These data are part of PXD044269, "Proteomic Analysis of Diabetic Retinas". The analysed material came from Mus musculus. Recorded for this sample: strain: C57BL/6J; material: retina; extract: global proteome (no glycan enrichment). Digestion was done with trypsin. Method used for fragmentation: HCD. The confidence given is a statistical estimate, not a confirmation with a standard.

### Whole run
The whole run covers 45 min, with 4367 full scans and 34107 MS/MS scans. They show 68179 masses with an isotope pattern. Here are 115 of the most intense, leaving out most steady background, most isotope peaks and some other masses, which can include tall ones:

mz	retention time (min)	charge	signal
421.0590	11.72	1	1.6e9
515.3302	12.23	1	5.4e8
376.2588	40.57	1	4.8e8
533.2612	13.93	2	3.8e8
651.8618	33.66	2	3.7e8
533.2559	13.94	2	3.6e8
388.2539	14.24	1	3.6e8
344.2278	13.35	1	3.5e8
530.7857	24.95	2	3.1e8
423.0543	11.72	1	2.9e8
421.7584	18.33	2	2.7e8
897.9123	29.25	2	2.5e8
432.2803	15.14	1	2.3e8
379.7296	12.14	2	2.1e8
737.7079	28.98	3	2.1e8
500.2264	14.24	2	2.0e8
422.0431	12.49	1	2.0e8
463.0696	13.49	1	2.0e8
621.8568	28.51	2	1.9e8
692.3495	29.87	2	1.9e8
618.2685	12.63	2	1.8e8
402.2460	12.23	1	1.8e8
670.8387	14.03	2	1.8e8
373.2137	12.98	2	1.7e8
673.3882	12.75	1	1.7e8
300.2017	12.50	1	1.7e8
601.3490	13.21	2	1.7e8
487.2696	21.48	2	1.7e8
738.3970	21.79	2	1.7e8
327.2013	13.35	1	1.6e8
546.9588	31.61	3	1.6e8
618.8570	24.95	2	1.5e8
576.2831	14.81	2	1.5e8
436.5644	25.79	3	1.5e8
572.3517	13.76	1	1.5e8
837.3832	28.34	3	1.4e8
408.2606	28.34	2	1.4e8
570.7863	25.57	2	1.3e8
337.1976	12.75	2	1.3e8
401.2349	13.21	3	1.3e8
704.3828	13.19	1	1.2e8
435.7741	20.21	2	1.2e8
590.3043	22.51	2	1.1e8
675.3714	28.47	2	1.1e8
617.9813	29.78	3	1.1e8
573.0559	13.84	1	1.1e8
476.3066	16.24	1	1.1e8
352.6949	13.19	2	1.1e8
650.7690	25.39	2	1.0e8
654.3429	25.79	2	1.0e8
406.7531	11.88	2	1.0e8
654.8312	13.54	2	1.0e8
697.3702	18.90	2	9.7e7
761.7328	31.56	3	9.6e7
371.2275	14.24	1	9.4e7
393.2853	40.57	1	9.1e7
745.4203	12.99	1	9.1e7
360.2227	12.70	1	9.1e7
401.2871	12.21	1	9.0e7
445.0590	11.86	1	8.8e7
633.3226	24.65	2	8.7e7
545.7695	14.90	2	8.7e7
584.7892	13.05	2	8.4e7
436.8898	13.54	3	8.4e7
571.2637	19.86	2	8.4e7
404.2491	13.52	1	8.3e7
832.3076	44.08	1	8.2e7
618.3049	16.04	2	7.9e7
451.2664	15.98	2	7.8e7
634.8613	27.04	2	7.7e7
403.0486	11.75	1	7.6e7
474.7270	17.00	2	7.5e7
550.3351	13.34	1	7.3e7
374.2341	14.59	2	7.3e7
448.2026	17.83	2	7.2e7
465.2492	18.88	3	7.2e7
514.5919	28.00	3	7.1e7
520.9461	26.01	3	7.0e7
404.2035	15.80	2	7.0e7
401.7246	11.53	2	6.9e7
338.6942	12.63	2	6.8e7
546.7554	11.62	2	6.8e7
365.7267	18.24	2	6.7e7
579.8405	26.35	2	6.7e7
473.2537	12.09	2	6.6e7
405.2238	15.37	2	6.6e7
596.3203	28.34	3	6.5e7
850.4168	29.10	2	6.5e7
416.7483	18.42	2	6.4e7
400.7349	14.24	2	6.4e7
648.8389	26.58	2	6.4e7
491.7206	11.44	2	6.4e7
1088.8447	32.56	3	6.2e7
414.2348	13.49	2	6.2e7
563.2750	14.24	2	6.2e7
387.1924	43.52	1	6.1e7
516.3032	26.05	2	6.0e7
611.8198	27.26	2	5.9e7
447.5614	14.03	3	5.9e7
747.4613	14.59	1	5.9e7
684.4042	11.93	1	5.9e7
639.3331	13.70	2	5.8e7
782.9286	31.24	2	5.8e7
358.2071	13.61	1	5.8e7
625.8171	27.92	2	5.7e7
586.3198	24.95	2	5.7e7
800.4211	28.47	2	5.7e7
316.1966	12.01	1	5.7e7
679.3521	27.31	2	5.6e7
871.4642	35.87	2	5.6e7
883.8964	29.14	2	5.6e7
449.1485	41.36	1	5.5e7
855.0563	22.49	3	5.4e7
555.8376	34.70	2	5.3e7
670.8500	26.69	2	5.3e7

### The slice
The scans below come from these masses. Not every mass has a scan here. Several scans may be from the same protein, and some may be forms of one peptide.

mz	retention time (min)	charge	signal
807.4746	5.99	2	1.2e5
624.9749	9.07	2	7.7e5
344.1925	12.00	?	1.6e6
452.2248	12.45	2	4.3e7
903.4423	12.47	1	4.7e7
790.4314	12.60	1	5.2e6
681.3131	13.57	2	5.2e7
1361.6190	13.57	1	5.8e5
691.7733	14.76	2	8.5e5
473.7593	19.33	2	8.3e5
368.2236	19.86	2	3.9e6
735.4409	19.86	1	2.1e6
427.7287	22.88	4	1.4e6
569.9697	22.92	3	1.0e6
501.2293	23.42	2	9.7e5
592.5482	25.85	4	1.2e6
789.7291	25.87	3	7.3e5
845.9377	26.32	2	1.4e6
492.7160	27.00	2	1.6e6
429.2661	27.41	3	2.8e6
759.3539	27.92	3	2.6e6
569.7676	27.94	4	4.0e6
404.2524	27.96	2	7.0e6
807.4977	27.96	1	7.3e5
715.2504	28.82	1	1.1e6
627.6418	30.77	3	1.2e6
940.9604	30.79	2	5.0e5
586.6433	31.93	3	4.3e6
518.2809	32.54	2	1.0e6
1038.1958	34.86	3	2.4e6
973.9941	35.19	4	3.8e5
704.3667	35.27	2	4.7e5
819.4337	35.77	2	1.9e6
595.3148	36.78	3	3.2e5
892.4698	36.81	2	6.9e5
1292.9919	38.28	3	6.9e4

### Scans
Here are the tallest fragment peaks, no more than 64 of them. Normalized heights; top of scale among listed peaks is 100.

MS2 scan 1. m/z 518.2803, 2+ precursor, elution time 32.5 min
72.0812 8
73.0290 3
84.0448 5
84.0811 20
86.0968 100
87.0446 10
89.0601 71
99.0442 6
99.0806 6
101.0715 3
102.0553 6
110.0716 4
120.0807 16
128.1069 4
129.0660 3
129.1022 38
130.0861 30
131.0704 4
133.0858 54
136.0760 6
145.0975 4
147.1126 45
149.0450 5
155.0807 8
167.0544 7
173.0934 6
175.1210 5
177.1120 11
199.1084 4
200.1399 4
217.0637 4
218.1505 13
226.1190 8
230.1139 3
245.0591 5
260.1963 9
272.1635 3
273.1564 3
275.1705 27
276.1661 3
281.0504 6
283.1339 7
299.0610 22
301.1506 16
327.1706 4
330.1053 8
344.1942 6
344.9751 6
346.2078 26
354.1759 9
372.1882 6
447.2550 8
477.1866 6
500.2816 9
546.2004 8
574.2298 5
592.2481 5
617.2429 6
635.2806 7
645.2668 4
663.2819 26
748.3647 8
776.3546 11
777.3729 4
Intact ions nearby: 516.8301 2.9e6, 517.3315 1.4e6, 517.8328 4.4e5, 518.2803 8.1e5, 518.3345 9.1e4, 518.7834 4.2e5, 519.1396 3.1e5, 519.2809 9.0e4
Call: M(+15.99)D(-18.01)LFSALIK (tentative, 60%)
Labelled peaks: [(147.1126, "y1"), (260.1963, "y2"), (245.0591, "b2"), (592.2481, "b5"), (663.2819, "b6"), (776.3546, "b7"), (129.1022, "y1-H2O"), (130.0861, "y1-NH3"), (574.2298, "b5-H2O"), (645.2668, "b6-H2O"), (217.0637, "a2"), (635.2806, "a6"), (748.3647, "a7"), (84.0811, "imm. K-NH3"), (86.0968, "imm. L/I"), (120.0807, "imm. F")]

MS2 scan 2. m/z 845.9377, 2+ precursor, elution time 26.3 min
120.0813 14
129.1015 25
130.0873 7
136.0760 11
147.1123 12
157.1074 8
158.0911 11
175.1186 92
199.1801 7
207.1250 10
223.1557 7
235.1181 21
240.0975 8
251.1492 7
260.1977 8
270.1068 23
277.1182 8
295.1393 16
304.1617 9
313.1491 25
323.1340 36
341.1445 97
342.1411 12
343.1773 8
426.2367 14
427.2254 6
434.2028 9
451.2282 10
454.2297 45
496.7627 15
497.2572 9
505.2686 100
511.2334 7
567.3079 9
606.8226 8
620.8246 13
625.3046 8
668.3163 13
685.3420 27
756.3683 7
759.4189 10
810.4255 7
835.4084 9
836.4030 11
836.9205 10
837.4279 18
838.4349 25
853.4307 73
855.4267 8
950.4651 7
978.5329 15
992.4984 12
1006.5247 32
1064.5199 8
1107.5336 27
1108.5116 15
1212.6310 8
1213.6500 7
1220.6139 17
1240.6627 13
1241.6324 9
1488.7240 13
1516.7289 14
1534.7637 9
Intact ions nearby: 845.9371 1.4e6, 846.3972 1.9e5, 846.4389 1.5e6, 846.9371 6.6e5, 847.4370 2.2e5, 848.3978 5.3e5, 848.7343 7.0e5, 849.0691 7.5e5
Call: (-17.03)-QASALIDRPAPHFER (firm, 99%)
Labelled peaks: [(175.1186, "y1"), (304.1617, "y2"), (451.2282, "y3"), (685.3420, "y5"), (756.3683, "y6"), (853.4307, "y7"), (427.2254, "y7^2+"), (505.2686, "y8^2+"), (270.1068, "b3"), (341.1445, "b4"), (454.2297, "b5"), (567.3079, "b6"), (838.4349, "b8"), (1006.5247, "b10"), (1240.6627, "b12"), (620.8246, "b12^2+"), (1516.7289, "b14"), (157.1074, "y1-H2O"), (158.0911, "y1-NH3"), (434.2028, "y3-NH3"), (668.3163, "y5-NH3"), (835.4084, "y7-H2O"), (836.4030, "y7-NH3"), (992.4984, "y8-NH3"), (496.7627, "y8-NH3^2+"), (1107.5336, "y9-NH3"), (1220.6139, "y10-NH3"), (323.1340, "b4-H2O"), (313.1491, "a4"), (426.2367, "a5"), (978.5329, "a10"), (836.9205, "precursor-H2O^2+"), (837.4279, "precursor-NH3^2+"), (207.1250, "int(PH-CO)"), (235.1181, "int(PH)"), (277.1182, "int(FE)"), (120.0813, "imm. F")]

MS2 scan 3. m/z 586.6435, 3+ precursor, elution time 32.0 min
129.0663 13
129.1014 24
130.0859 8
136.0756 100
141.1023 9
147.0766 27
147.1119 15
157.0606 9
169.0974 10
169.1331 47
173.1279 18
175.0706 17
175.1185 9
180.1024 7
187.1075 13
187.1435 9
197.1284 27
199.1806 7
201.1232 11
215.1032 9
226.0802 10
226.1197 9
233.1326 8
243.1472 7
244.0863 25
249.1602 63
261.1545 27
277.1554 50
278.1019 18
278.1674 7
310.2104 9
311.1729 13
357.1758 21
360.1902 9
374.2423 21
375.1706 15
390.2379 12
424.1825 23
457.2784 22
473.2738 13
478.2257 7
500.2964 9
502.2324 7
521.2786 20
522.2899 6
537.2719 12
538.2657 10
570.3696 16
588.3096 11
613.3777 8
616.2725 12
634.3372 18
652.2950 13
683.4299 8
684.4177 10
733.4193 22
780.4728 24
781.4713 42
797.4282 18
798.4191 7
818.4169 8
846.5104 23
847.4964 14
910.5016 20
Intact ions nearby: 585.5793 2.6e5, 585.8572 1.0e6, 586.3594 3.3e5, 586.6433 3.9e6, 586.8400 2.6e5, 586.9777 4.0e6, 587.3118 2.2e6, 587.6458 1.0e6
Call: SSSIYNPVIYIM(+15.99)LNK (firm, 99%)
Labelled peaks: [(147.1119, "y1"), (261.1545, "y2"), (374.2423, "y3"), (521.2786, "y4"), (797.4282, "y6"), (910.5016, "y7"), (175.0706, "b2"), (652.2950, "b6"), (129.1014, "y1-H2O"), (130.0859, "y1-NH3"), (243.1472, "y2-H2O"), (457.2784, "y4-CH4SO"), (733.4193, "y6-CH4SO"), (846.5104, "y7-CH4SO"), (157.0606, "b2-H2O"), (357.1758, "b4-H2O"), (147.0766, "a2"), (310.2104, "int(PVI)"), (311.1729, "int(NPV)"), (375.1706, "int(M(+15.99)LN)"), (390.2379, "int(IYI)"), (473.2738, "int(PVIY)"), (478.2257, "int(SIYN)"), (537.2719, "int(IYIM(+15.99))"), (136.0756, "imm. Y")]

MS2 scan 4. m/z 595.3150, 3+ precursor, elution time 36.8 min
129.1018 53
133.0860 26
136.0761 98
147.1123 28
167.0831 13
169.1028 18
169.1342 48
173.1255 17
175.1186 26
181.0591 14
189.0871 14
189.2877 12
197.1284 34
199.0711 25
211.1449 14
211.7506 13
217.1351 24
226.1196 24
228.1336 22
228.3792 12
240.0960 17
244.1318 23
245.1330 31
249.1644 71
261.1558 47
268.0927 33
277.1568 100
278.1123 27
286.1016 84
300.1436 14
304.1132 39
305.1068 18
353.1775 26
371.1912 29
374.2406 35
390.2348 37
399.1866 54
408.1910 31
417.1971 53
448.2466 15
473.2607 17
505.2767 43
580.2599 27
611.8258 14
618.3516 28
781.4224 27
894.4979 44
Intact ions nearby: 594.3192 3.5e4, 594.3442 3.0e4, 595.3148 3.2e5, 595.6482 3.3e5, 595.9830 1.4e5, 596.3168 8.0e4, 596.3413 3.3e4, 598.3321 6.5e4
Against scan 3, the neutral mass is about 26.01 Da heavier. The peaks in common include scan 3's y1, y2 and y3.
Call: (+42.01)-SSSIYNPVIYIMLNK (good, 90%)
Labelled peaks: [(147.1123, "y1"), (261.1558, "y2"), (374.2406, "y3"), (505.2767, "y4"), (781.4224, "y6"), (894.4979, "y7"), (304.1132, "b3"), (417.1971, "b4"), (580.2599, "b5"), (129.1018, "y1-H2O"), (244.1318, "y2-NH3"), (199.0711, "b2-H2O"), (286.1016, "b3-H2O"), (399.1866, "b4-H2O"), (189.0871, "a2"), (169.1342, "int(PV-CO)"), (197.1284, "int(PV)"), (217.1351, "int(IM-CO)"), (228.1336, "int(LN)"), (245.1330, "int(IM)"), (278.1123, "int(YN)"), (390.2348, "int(IYI)"), (408.1910, "int(YIM)"), (136.0761, "imm. Y")]

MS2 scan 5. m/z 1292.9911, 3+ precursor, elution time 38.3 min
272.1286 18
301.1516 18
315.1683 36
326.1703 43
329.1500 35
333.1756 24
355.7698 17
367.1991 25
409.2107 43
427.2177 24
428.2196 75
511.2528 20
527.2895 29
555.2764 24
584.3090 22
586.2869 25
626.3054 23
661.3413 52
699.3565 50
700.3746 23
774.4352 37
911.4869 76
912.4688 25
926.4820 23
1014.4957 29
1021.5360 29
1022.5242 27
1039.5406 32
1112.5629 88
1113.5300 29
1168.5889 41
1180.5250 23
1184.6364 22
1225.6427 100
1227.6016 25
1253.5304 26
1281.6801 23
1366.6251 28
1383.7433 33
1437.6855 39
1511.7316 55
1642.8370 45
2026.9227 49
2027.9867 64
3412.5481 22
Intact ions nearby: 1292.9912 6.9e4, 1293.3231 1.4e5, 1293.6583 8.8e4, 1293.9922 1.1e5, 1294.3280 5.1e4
Call: VAEQVGIDKGDIPDLTQAPSSLMETLEQHLNTLEGK (good, 90%)
Labelled peaks: [(333.1756, "y3"), (661.3413, "y6"), (774.4352, "y7"), (911.4869, "y8"), (1039.5406, "y9"), (1168.5889, "y10"), (1281.6801, "y11"), (1642.8370, "y14"), (428.2196, "b4"), (527.2895, "b5"), (584.3090, "b6"), (1112.5629, "b11"), (1225.6427, "b12"), (315.1683, "y3-H2O"), (1021.5360, "y9-H2O"), (1022.5242, "y9-NH3"), (301.1516, "int(DKG)"), (326.1703, "int(DIP)"), (427.2177, "int(PDLT)"), (555.2764, "int(PDLTQ)")]

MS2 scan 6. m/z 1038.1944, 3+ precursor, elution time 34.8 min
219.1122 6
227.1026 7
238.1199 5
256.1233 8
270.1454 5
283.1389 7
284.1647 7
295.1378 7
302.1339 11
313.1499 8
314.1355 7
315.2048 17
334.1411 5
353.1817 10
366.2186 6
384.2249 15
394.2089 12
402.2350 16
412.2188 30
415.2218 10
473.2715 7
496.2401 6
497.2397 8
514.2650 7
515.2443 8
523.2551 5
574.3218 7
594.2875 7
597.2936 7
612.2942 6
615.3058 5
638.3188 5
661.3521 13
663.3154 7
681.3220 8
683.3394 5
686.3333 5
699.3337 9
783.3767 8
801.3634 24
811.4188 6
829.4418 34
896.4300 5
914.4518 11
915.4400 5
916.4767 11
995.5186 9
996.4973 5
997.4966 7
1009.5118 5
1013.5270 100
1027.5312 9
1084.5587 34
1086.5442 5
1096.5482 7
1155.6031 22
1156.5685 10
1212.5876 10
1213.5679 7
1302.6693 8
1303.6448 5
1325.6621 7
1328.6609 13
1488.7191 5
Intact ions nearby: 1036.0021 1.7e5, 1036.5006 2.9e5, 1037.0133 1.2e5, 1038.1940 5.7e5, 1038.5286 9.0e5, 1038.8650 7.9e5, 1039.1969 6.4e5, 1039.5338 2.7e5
Call: GASPVPESSLTADLLSVDAFAAPSPASTASPAK (firm, 99%)
Labelled peaks: [(315.2048, "y3"), (402.2350, "y4"), (473.2715, "y5"), (574.3218, "y6"), (661.3521, "y7"), (829.4418, "y9"), (415.2218, "y9^2+"), (916.4767, "y10"), (1013.5270, "y11"), (1084.5587, "y12"), (1155.6031, "y13"), (1302.6693, "y14"), (1488.7191, "y16"), (313.1499, "b4"), (412.2188, "b5"), (638.3188, "b7"), (1212.5876, "b13"), (1325.6621, "b14"), (384.2249, "y4-H2O"), (811.4188, "y9-H2O"), (995.5186, "y11-H2O"), (996.4973, "y11-NH3"), (295.1378, "b4-H2O"), (394.2089, "b5-H2O"), (219.1122, "int(AF)"), (227.1026, "int(PE)"), (302.1339, "int(SVD)"), (314.1355, "int(PES)"), (334.1411, "int(DAF)"), (353.1817, "int(APSP)"), (515.2443, "int(PASTAS)")]

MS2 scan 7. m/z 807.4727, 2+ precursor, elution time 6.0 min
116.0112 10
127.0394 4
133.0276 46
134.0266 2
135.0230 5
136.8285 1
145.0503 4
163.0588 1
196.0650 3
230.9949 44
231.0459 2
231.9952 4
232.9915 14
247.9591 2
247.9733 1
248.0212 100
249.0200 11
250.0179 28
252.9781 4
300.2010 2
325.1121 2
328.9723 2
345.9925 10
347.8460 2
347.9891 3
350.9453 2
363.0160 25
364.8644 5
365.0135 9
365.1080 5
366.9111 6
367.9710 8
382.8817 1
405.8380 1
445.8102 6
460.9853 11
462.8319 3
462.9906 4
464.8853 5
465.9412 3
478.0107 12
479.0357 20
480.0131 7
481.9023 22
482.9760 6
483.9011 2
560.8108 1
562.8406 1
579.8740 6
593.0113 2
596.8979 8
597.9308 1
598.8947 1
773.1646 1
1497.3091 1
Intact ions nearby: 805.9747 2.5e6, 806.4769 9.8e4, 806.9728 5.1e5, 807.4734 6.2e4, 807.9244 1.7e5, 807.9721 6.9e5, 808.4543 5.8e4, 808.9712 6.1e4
Call: no confident match

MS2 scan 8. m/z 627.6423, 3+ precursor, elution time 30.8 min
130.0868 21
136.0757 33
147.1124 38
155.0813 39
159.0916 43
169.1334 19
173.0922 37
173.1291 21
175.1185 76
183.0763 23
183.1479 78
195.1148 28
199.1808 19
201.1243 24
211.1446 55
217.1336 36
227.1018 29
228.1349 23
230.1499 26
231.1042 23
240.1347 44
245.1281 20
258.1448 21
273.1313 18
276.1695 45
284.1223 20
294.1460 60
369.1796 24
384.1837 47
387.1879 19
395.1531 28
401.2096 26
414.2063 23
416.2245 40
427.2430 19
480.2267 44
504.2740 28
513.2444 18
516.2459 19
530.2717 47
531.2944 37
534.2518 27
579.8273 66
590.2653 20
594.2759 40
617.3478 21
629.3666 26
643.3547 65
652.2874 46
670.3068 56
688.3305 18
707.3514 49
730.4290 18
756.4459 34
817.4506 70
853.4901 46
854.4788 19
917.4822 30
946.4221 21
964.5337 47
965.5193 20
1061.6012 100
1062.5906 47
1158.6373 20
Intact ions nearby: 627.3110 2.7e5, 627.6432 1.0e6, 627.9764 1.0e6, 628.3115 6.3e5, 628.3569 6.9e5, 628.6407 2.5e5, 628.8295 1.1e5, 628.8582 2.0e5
Call: EATEKEFEPLLNWM(+15.99)K (good, 90%)
Labelled peaks: [(147.1124, "y1"), (294.1460, "y2"), (480.2267, "y3"), (594.2759, "y4"), (707.3514, "y5"), (917.4822, "y7"), (130.0868, "y1-NH3"), (230.1499, "y2-CH4SO"), (416.2245, "y3-CH4SO"), (530.2717, "y4-CH4SO"), (643.3547, "y5-CH4SO"), (853.4901, "y7-CH4SO"), (183.0763, "b2-H2O"), (284.1223, "b3-H2O"), (670.3068, "b6-H2O"), (946.4221, "b8-H2O"), (173.0922, "a2"), (387.1879, "int(EKE)"), (534.2518, "int(EKEF)"), (159.0916, "imm. W")]

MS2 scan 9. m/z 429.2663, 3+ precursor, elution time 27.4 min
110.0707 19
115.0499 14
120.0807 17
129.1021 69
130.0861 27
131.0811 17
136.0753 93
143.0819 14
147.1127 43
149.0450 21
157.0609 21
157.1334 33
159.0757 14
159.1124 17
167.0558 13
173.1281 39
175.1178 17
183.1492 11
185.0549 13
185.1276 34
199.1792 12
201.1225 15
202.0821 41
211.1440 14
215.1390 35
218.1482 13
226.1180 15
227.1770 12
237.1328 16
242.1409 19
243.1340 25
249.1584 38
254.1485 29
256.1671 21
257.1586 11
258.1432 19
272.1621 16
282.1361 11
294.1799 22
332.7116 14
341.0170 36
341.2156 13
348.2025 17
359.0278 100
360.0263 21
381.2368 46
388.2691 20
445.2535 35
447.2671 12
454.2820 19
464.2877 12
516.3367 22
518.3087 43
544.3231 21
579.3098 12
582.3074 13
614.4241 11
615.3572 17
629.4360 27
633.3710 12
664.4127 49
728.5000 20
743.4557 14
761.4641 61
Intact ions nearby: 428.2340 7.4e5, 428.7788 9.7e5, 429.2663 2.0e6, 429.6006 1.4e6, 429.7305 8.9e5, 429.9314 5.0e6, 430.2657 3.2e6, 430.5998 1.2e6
Call: none found

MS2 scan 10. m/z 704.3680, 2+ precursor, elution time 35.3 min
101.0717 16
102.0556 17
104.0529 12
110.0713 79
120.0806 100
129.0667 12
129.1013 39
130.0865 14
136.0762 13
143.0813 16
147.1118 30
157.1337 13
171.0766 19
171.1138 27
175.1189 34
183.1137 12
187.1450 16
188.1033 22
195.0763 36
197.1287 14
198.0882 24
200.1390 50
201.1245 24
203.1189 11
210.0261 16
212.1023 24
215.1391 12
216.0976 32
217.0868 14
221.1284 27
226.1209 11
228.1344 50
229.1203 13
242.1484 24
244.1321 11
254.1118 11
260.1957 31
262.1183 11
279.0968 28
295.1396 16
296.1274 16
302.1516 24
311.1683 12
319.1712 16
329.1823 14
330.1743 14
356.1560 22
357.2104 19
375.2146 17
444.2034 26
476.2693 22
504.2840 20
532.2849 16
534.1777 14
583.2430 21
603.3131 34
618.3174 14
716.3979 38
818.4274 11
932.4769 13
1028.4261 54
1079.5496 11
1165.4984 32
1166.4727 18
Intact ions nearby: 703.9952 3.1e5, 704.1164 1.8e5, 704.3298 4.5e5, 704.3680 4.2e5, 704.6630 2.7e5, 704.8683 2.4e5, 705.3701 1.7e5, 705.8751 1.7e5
Call: NTLFNLSNFLD(-18.01)K (good, 90%)
Labelled peaks: [(147.1118, "y1"), (244.1321, "y2"), (357.2104, "y3"), (504.2840, "y4"), (618.3174, "y5"), (818.4274, "y7"), (932.4769, "y8"), (1079.5496, "y9"), (216.0976, "b2"), (329.1823, "b3"), (129.1013, "y1-H2O"), (130.0865, "y1-NH3"), (226.1209, "y2-H2O"), (198.0882, "b2-H2O"), (311.1683, "b3-H2O"), (188.1033, "a2"), (120.0806, "imm. F")]

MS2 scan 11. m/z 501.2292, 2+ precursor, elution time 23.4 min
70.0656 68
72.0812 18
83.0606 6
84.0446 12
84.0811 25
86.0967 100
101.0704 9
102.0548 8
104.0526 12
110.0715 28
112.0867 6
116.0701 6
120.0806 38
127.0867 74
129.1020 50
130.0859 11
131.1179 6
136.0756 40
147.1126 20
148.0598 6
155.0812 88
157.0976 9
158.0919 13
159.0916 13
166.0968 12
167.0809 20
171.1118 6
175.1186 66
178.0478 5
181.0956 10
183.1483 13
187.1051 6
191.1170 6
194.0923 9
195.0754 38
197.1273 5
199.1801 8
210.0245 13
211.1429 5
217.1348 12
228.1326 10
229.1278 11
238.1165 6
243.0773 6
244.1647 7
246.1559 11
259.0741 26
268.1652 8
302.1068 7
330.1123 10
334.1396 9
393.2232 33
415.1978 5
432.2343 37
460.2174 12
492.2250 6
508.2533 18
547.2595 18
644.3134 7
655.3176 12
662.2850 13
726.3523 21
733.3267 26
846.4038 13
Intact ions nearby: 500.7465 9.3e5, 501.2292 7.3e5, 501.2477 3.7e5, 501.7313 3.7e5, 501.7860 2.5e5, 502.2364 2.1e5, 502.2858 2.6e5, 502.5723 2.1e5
Call: QM(+15.99)AFDFAR (firm, 99%)
Labelled peaks: [(175.1186, "y1"), (246.1559, "y2"), (393.2232, "y3"), (508.2533, "y4"), (655.3176, "y5"), (726.3523, "y6"), (158.0919, "y1-NH3"), (229.1278, "y2-NH3"), (259.0741, "b2-NH3"), (330.1123, "b3-NH3"), (101.0704, "a1"), (492.2250, "precursor-H2O^2+"), (334.1396, "int(AFD)"), (84.0446, "imm. Q-NH3"), (104.0526, "imm. M"), (112.0867, "imm. R-NH3"), (120.0806, "imm. F")]
Probable co-eluting peptide: GPLADDWAR/2 at m/z 500.75, with b2 155.0812, b3 268.1652, y3 432.2343, y4 547.2595, y5 662.2850, y6 733.3267, y7 846.4038

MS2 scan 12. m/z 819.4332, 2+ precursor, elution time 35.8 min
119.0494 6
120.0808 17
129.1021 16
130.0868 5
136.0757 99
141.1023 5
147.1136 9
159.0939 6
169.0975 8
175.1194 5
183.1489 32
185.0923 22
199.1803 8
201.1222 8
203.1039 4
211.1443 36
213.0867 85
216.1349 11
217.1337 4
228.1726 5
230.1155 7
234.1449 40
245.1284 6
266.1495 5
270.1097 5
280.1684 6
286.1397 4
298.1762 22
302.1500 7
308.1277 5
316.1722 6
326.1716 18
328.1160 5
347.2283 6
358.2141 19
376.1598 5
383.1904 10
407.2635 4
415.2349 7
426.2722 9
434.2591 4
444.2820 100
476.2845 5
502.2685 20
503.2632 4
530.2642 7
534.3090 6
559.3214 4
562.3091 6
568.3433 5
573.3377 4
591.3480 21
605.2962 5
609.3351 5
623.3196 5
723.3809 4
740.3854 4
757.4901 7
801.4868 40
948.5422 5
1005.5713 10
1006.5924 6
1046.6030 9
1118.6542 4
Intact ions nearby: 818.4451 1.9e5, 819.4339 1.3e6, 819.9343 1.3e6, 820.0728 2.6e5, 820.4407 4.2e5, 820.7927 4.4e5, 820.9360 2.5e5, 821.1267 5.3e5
Call: SGYPDIGFPLFPLSK (firm, 99%)
Labelled peaks: [(147.1136, "y1"), (234.1449, "y2"), (347.2283, "y3"), (444.2820, "y4"), (591.3480, "y5"), (801.4868, "y7"), (948.5422, "y8"), (1005.5713, "y9"), (1118.6542, "y10"), (308.1277, "b3"), (129.1021, "y1-H2O"), (130.0868, "y1-NH3"), (216.1349, "y2-H2O"), (426.2722, "y4-H2O"), (573.3377, "y5-H2O"), (183.1489, "int(PL-CO)"), (185.0923, "int(PD-CO)"), (201.1222, "int(LS)"), (211.1443, "int(PL)"), (213.0867, "int(PD)"), (217.1337, "int(FP-CO)"), (245.1284, "int(FP)"), (286.1397, "int(DIG)"), (298.1762, "int(PLS)"), (302.1500, "int(GFP)"), (326.1716, "int(PDI)"), (358.2141, "int(FPL)"), (383.1904, "int(PDIG)"), (415.2349, "int(IGFP)"), (530.2642, "int(PDIGF)"), (120.0808, "imm. F"), (136.0757, "imm. Y")]

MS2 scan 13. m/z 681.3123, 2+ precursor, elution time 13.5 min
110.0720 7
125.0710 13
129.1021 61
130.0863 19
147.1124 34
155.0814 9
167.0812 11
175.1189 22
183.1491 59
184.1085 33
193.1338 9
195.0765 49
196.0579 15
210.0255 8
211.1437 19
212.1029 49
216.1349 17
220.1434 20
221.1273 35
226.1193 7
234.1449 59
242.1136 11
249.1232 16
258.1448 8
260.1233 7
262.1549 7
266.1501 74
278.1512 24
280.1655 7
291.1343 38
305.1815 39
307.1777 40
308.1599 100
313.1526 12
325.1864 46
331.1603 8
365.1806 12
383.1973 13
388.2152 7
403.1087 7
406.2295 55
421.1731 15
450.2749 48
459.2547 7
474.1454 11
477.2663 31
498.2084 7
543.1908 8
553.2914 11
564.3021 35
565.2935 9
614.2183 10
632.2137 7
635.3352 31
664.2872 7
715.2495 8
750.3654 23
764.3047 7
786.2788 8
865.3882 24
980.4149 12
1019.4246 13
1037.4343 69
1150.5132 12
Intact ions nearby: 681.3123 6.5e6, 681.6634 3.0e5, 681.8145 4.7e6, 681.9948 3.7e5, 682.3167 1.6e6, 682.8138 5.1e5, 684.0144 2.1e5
Call: NPLGDDDASATASK (firm, 99%)
Labelled peaks: [(147.1124, "y1"), (234.1449, "y2"), (305.1815, "y3"), (406.2295, "y4"), (477.2663, "y5"), (564.3021, "y6"), (635.3352, "y7"), (750.3654, "y8"), (865.3882, "y9"), (980.4149, "y10"), (1037.4343, "y11"), (1150.5132, "y12"), (212.1029, "b2"), (325.1864, "b3"), (129.1021, "y1-H2O"), (130.0863, "y1-NH3"), (216.1349, "y2-H2O"), (388.2152, "y4-H2O"), (459.2547, "y5-H2O"), (1019.4246, "y11-H2O"), (195.0765, "b2-NH3"), (307.1777, "b3-H2O"), (308.1599, "b3-NH3"), (365.1806, "b4-NH3"), (184.1085, "a2"), (183.1491, "int(PL-CO)"), (211.1437, "int(PL)"), (242.1136, "int(SAT-H2O)"), (260.1233, "int(SAT)"), (331.1603, "int(ASAT)"), (403.1087, "int(GDDD)")]

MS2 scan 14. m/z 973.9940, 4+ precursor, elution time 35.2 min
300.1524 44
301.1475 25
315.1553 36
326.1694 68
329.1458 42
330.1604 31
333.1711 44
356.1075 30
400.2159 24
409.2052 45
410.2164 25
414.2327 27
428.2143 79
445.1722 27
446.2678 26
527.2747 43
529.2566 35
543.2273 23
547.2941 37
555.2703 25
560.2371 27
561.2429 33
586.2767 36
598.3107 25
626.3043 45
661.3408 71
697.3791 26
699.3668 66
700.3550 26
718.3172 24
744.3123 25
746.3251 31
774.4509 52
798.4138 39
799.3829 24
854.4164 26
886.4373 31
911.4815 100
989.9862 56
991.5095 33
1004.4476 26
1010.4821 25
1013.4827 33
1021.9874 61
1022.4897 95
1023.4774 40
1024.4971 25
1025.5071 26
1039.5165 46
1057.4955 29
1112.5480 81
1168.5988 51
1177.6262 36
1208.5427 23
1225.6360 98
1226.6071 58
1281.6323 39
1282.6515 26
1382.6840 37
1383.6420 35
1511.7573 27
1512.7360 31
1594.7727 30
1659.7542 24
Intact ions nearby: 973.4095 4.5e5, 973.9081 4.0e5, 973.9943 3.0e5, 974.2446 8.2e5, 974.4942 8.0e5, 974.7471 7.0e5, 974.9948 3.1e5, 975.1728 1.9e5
Compared with scan 5, the neutral mass is about 16.00 Da heavier. Recurring here: scan 5's b4, b11, b12, y3, y6, y7, y8 and y10.
Call: VAEQVGIDKGDIPDLTQAPSSLM(+15.99)ETLEQHLNTLEGK (good, 90%)
Labelled peaks: [(333.1711, "y3"), (446.2678, "y4"), (547.2941, "y5"), (661.3408, "y6"), (774.4509, "y7"), (911.4815, "y8"), (1168.5988, "y10"), (1511.7573, "y13"), (886.4373, "y15^2+"), (1021.9874, "y18^2+"), (1057.4955, "y19^2+"), (300.1524, "b3"), (428.2143, "b4"), (527.2747, "b5"), (697.3791, "b7"), (1112.5480, "b11"), (1225.6360, "b12"), (1013.4827, "y18-NH3^2+"), (1382.6840, "y25-NH3^2+"), (400.2159, "a4"), (301.1475, "int(DKG)"), (326.1694, "int(DIP)"), (330.1604, "int(DLT)"), (414.2327, "int(GIDK)"), (555.2703, "int(PDLTQ)"), (626.3043, "int(PDLTQA)"), (1022.4897, "y18^2+ M+1")]

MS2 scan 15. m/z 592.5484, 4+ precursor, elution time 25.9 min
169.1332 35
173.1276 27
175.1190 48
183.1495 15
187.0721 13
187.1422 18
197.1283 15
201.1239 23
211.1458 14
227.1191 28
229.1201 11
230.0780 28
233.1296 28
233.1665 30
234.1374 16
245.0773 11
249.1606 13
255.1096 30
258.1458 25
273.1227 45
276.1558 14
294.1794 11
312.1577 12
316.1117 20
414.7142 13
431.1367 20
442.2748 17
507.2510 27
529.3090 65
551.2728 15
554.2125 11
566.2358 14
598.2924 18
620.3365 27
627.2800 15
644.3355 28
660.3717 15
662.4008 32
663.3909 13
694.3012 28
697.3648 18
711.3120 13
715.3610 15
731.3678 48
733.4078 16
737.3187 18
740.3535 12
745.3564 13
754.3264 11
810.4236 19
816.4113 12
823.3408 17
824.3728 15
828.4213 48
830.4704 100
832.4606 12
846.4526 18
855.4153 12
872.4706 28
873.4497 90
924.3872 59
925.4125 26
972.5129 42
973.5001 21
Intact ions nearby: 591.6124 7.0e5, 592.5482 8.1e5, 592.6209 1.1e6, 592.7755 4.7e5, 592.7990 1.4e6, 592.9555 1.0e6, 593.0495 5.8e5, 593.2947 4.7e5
Call: LGDQHADKAFSIQGAPSDSGPLR (good, 90%)
Labelled peaks: [(175.1190, "y1"), (442.2748, "y4"), (529.3090, "y5"), (644.3355, "y6"), (731.3678, "y7"), (828.4213, "y8"), (414.7142, "y8^2+"), (873.4497, "y17^2+"), (737.3187, "b7"), (258.1458, "a3")]

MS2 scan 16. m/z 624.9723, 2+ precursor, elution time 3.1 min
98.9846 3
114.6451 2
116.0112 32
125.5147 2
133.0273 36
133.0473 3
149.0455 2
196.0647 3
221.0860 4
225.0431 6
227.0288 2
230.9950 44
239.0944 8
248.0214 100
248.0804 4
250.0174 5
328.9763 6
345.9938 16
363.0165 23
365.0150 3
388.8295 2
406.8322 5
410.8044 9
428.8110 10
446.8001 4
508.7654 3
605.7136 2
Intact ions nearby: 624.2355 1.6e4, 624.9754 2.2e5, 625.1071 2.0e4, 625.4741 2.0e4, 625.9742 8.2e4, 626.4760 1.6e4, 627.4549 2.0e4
Call: none found

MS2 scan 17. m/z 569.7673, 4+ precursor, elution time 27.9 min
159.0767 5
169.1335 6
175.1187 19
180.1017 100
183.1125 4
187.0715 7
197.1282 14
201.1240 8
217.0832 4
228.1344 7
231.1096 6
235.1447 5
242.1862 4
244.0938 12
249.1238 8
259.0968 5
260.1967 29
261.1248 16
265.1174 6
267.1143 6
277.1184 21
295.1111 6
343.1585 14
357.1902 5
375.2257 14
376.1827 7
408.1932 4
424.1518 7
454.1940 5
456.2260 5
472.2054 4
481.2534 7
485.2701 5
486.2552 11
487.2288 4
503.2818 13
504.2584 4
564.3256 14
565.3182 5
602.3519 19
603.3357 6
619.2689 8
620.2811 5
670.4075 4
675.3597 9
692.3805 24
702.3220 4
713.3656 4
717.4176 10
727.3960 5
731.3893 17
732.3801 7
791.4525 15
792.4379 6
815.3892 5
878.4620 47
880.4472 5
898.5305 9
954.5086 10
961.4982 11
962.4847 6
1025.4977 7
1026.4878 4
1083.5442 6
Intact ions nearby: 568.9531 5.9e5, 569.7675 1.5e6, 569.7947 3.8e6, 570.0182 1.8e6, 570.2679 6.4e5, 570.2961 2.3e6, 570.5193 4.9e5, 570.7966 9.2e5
Call: ADETKDEQFEEYVQNFKR (good, 90%)
Labelled peaks: [(175.1187, "y1"), (564.3256, "y4"), (692.3805, "y5"), (791.4525, "y6"), (954.5086, "y7"), (1083.5442, "y8"), (187.0715, "b2"), (675.3597, "y5-NH3"), (159.0767, "a2")]

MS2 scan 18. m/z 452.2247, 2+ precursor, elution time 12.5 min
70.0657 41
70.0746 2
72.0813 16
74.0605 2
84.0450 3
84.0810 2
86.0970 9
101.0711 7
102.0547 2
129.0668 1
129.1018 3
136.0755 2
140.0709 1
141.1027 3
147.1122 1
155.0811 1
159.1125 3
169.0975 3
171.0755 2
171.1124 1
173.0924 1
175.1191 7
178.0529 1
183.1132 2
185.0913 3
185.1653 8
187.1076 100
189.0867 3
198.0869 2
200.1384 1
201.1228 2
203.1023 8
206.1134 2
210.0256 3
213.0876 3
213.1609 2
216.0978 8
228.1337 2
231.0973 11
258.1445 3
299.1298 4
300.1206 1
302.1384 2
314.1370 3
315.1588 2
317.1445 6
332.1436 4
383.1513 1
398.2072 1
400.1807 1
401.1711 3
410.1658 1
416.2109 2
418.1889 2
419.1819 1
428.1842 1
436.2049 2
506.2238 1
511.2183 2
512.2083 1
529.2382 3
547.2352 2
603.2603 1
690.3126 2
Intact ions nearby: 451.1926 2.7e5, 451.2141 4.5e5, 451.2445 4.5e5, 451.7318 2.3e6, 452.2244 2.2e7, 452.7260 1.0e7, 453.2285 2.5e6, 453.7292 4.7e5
Call: TETSQVAPA (firm, 99%)
Labelled peaks: [(187.1076, "y2"), (258.1445, "y3"), (231.0973, "b2"), (332.1436, "b3"), (547.2352, "b5"), (169.0975, "y2-H2O"), (213.0876, "b2-H2O"), (314.1370, "b3-H2O"), (74.0605, "a1"), (203.1023, "a2"), (171.0755, "int(TS-H2O)"), (171.1124, "int(VA)"), (189.0867, "int(TS)"), (198.0869, "int(SQ-H2O)"), (200.1384, "int(QV-CO)"), (216.0978, "int(SQ)"), (228.1337, "int(QV)"), (317.1445, "int(TSQ)"), (416.2109, "int(TSQV)"), (70.0657, "imm. P"), (72.0813, "imm. V"), (84.0450, "imm. E-H2O"), (101.0711, "imm. Q"), (102.0547, "imm. E")]

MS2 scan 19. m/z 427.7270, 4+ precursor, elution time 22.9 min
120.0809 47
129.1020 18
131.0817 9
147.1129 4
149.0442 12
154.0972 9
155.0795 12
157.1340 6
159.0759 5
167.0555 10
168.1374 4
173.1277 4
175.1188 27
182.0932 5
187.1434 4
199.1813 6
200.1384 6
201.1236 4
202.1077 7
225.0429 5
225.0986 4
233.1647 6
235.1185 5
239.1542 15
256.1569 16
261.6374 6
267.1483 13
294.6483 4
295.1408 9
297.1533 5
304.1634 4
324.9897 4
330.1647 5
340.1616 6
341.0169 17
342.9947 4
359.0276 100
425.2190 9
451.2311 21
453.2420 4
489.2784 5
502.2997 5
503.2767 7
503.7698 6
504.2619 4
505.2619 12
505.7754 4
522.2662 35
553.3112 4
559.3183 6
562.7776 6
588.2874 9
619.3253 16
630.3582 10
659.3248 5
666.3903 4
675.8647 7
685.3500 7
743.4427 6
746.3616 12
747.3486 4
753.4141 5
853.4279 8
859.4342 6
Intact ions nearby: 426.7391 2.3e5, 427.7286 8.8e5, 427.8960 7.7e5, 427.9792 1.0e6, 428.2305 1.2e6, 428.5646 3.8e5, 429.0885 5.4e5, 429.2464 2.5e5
Relative to scan 2, this peptide measures about 17.02 Da heavier. Recurring here: scan 2's y1, y2, y3, y5, y7 and y8^2+.
Call: QASALIDRPAPHFER (firm, 99%)
Labelled peaks: [(175.1188, "y1"), (304.1634, "y2"), (451.2311, "y3"), (588.2874, "y4"), (294.6483, "y4^2+"), (685.3500, "y5"), (853.4279, "y7"), (505.2619, "y8^2+"), (562.7776, "y9^2+"), (619.3253, "y10^2+"), (675.8647, "y11^2+"), (182.0932, "b2-H2O"), (340.1616, "b4-H2O"), (453.2420, "b5-H2O"), (503.2767, "b10-H2O^2+"), (503.7698, "b10-NH3^2+"), (120.0809, "imm. F")]

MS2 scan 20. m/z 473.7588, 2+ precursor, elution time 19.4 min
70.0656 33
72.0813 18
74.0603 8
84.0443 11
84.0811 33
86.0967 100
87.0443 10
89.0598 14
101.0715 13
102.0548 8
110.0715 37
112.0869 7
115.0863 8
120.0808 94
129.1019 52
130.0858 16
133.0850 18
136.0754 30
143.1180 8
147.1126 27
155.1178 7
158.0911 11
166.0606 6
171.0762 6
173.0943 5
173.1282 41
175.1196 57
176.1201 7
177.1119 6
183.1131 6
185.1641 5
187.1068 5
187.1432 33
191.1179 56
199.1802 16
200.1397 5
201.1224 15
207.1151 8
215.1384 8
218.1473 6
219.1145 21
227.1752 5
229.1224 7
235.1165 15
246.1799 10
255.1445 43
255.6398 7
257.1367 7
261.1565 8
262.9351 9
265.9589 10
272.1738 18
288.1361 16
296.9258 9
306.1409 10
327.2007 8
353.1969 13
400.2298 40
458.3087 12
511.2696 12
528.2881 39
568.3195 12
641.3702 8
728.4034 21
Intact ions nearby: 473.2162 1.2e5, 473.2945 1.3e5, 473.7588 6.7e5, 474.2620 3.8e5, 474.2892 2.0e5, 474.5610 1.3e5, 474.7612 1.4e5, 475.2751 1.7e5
Call: AFSIQGAPR (firm, 99%)
Labelled peaks: [(175.1196, "y1"), (272.1738, "y2"), (400.2298, "y4"), (528.2881, "y5"), (641.3702, "y6"), (728.4034, "y7"), (219.1145, "b2"), (306.1409, "b3"), (158.0911, "y1-NH3"), (255.1445, "y2-NH3"), (511.2696, "y5-NH3"), (288.1361, "b3-H2O"), (191.1179, "a2"), (173.1282, "int(SI-CO)"), (183.1131, "int(SI-H2O)"), (201.1224, "int(SI)"), (70.0656, "imm. P"), (84.0443, "imm. Q-NH3"), (86.0967, "imm. L/I"), (101.0715, "imm. Q"), (112.0869, "imm. R-NH3"), (120.0808, "imm. F")]

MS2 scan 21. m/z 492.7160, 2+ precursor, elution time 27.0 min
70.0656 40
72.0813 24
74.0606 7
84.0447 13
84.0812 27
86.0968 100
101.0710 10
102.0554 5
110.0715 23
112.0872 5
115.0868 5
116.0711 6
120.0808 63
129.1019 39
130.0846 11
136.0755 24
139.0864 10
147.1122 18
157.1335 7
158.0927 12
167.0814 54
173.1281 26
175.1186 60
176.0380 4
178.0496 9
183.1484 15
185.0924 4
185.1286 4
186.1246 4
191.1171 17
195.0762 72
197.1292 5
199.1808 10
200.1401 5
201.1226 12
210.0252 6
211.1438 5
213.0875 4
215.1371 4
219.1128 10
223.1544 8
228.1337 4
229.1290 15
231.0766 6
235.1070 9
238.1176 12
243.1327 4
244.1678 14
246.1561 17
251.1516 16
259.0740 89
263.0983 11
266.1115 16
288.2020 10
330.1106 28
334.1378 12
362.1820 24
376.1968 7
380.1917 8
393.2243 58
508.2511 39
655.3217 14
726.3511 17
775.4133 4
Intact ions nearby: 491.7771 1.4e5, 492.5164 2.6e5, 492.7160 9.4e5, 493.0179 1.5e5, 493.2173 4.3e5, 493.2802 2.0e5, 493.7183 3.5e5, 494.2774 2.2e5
Against scan 11, the neutral mass is about 17.03 Da lighter. The peaks in common include scan 11's y1, y2, y3, y4, y5 and y6.
Call: (-17.03)-QM(+15.99)AFDFAR (firm, 99%)
Labelled peaks: [(175.1186, "y1"), (246.1561, "y2"), (393.2243, "y3"), (508.2511, "y4"), (655.3217, "y5"), (726.3511, "y6"), (259.0740, "b2"), (330.1106, "b3"), (158.0927, "y1-NH3"), (229.1290, "y2-NH3"), (376.1968, "y3-NH3"), (195.0762, "b2-CH4SO"), (266.1115, "b3-CH4SO"), (84.0447, "a1"), (231.0766, "a2"), (334.1378, "int(AFD)"), (101.0710, "imm. Q"), (112.0872, "imm. R-NH3"), (120.0808, "imm. F")]

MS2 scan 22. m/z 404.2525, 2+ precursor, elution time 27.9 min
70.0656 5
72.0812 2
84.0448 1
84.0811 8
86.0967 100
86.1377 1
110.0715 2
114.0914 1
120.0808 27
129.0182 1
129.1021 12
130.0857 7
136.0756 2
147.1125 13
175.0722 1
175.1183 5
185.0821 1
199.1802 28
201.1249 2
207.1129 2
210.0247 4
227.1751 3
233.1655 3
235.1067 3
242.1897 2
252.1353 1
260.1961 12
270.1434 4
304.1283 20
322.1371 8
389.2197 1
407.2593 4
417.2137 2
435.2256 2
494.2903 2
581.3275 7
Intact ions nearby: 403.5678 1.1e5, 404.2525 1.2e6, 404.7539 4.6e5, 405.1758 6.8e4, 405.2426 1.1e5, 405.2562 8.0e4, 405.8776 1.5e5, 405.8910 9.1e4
Call: LLSSFLK (good, 95%)
Labelled peaks: [(147.1125, "y1"), (260.1961, "y2"), (407.2593, "y3"), (494.2903, "y4"), (581.3275, "y5"), (227.1751, "b2"), (129.1021, "y1-H2O"), (130.0857, "y1-NH3"), (199.1802, "a2"), (175.0722, "int(SS)"), (201.1249, "int(LS)"), (207.1129, "int(SF-CO)"), (235.1067, "int(SF)"), (304.1283, "int(SSF-H2O)"), (322.1371, "int(SSF)"), (435.2256, "int(LSSF)"), (84.0811, "imm. K-NH3"), (86.0967, "imm. L/I"), (120.0808, "imm. F")]

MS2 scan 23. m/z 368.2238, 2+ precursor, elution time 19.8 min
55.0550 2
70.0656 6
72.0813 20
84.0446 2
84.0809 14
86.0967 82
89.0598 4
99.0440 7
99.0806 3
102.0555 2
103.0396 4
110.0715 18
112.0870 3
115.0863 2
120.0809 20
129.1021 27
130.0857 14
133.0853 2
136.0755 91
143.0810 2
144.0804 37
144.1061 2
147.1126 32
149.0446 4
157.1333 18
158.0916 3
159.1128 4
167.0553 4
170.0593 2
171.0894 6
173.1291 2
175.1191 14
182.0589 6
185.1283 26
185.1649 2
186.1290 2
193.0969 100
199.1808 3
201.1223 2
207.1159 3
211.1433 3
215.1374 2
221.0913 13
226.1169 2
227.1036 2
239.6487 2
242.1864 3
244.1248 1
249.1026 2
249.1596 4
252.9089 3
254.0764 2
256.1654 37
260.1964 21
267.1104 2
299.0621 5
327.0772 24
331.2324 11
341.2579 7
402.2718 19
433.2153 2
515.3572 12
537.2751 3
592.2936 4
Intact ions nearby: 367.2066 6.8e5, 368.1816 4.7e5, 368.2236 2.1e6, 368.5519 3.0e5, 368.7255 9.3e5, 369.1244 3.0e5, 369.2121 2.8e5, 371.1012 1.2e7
Call: GYLAAIK (firm, 98%)
Labelled peaks: [(147.1126, "y1"), (260.1964, "y2"), (331.2324, "y3"), (402.2718, "y4"), (515.3572, "y5"), (221.0913, "b2"), (129.1021, "y1-H2O"), (130.0857, "y1-NH3"), (242.1864, "y2-H2O"), (193.0969, "a2"), (115.0863, "int(AA-CO)"), (143.0810, "int(AA)"), (157.1333, "int(LA-CO)"), (185.1283, "int(LA)"), (256.1654, "int(LAA)"), (84.0809, "imm. K-NH3"), (86.0967, "imm. L/I"), (136.0755, "imm. Y")]

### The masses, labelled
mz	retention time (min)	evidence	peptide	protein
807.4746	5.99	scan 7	unassigned	-
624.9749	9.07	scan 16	unassigned	-
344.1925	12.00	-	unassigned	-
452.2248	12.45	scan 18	TETSQVAPA	Rho
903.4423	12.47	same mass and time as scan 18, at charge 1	TETSQVAPA	Rho
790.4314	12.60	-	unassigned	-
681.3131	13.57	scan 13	NPLGDDDASATASK	Rho
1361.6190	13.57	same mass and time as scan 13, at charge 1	NPLGDDDASATASK	Rho
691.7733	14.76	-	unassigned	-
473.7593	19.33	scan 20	AFSIQGAPR	a variant or close relative of Amph
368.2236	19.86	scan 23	GYLAAIK	Amph
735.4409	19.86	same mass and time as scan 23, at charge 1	GYLAAIK	Amph
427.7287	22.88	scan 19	QASALIDRPAPHFER	Epb41
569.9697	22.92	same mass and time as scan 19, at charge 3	QASALIDRPAPHFER	Epb41
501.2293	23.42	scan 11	QM(+15.99)AFDFAR	Snap91
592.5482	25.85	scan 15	LGDQHADKAFSIQGAPSDSGPLR	Amph
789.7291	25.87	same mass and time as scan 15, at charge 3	LGDQHADKAFSIQGAPSDSGPLR	Amph
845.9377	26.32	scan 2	(-17.03)-QASALIDRPAPHFER	Epb41
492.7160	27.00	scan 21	(-17.03)-QM(+15.99)AFDFAR	Snap91
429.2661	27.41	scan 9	unassigned	-
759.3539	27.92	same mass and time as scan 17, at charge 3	ADETKDEQFEEYVQNFKR	Amph
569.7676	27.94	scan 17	ADETKDEQFEEYVQNFKR	Amph
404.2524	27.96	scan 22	LLSSFLK	Epb41 (or a close relative)
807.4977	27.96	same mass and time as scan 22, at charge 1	LLSSFLK	Epb41 (or a close relative)
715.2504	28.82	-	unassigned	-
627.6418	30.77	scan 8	EATEKEFEPLLNWM(+15.99)K	Hsp90b1
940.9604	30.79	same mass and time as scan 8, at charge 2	EATEKEFEPLLNWM(+15.99)K	Hsp90b1
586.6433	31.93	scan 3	SSSIYNPVIYIM(+15.99)LNK	Rho
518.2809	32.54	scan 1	M(+15.99)D(-18.01)LFSALIK (uncertain)	Ube2o, if the peptide is right
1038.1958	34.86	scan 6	GASPVPESSLTADLLSVDAFAAPSPASTASPAK	Snap91
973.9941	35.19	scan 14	VAEQVGIDKGDIPDLTQAPSSLM(+15.99)ETLEQHLNTLEGK	Snap91
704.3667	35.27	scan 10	NTLFNLSNFLD(-18.01)K	Snap91 (or a close relative)
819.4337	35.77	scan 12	SGYPDIGFPLFPLSK	Ube2o
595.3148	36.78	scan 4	(+42.01)-SSSIYNPVIYIMLNK	Rho
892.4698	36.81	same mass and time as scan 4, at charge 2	(+42.01)-SSSIYNPVIYIMLNK	Rho
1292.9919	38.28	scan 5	VAEQVGIDKGDIPDLTQAPSSLMETLEQHLNTLEGK	Snap91

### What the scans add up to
- Scans 2, 19 and 22: 2 peptides of Protein 4.1 (Epb41, P48193). These scans cover residues 84-90 and 520-534 of its 858 residues. 1 of the peptides could also come from a close relative.
- Scans 3, 4, 13 and 18: 3 peptides of Rhodopsin (Rho, P15409). These scans cover residues 297-311 and 326-348 of its 348 residues.
- Scans 5, 6, 10, 11, 14 and 21: 4 peptides of Clathrin coat assembly protein AP180 (Snap91, Q61548). These scans cover residues 101-112, 140-147, 253-288 and 598-630 of its 901 residues. 1 of the peptides could also come from a close relative.
- Scans 15, 17, 20 and 23: 4 peptides of Amphiphysin (Amph, Q7TQF7) or of its close relatives.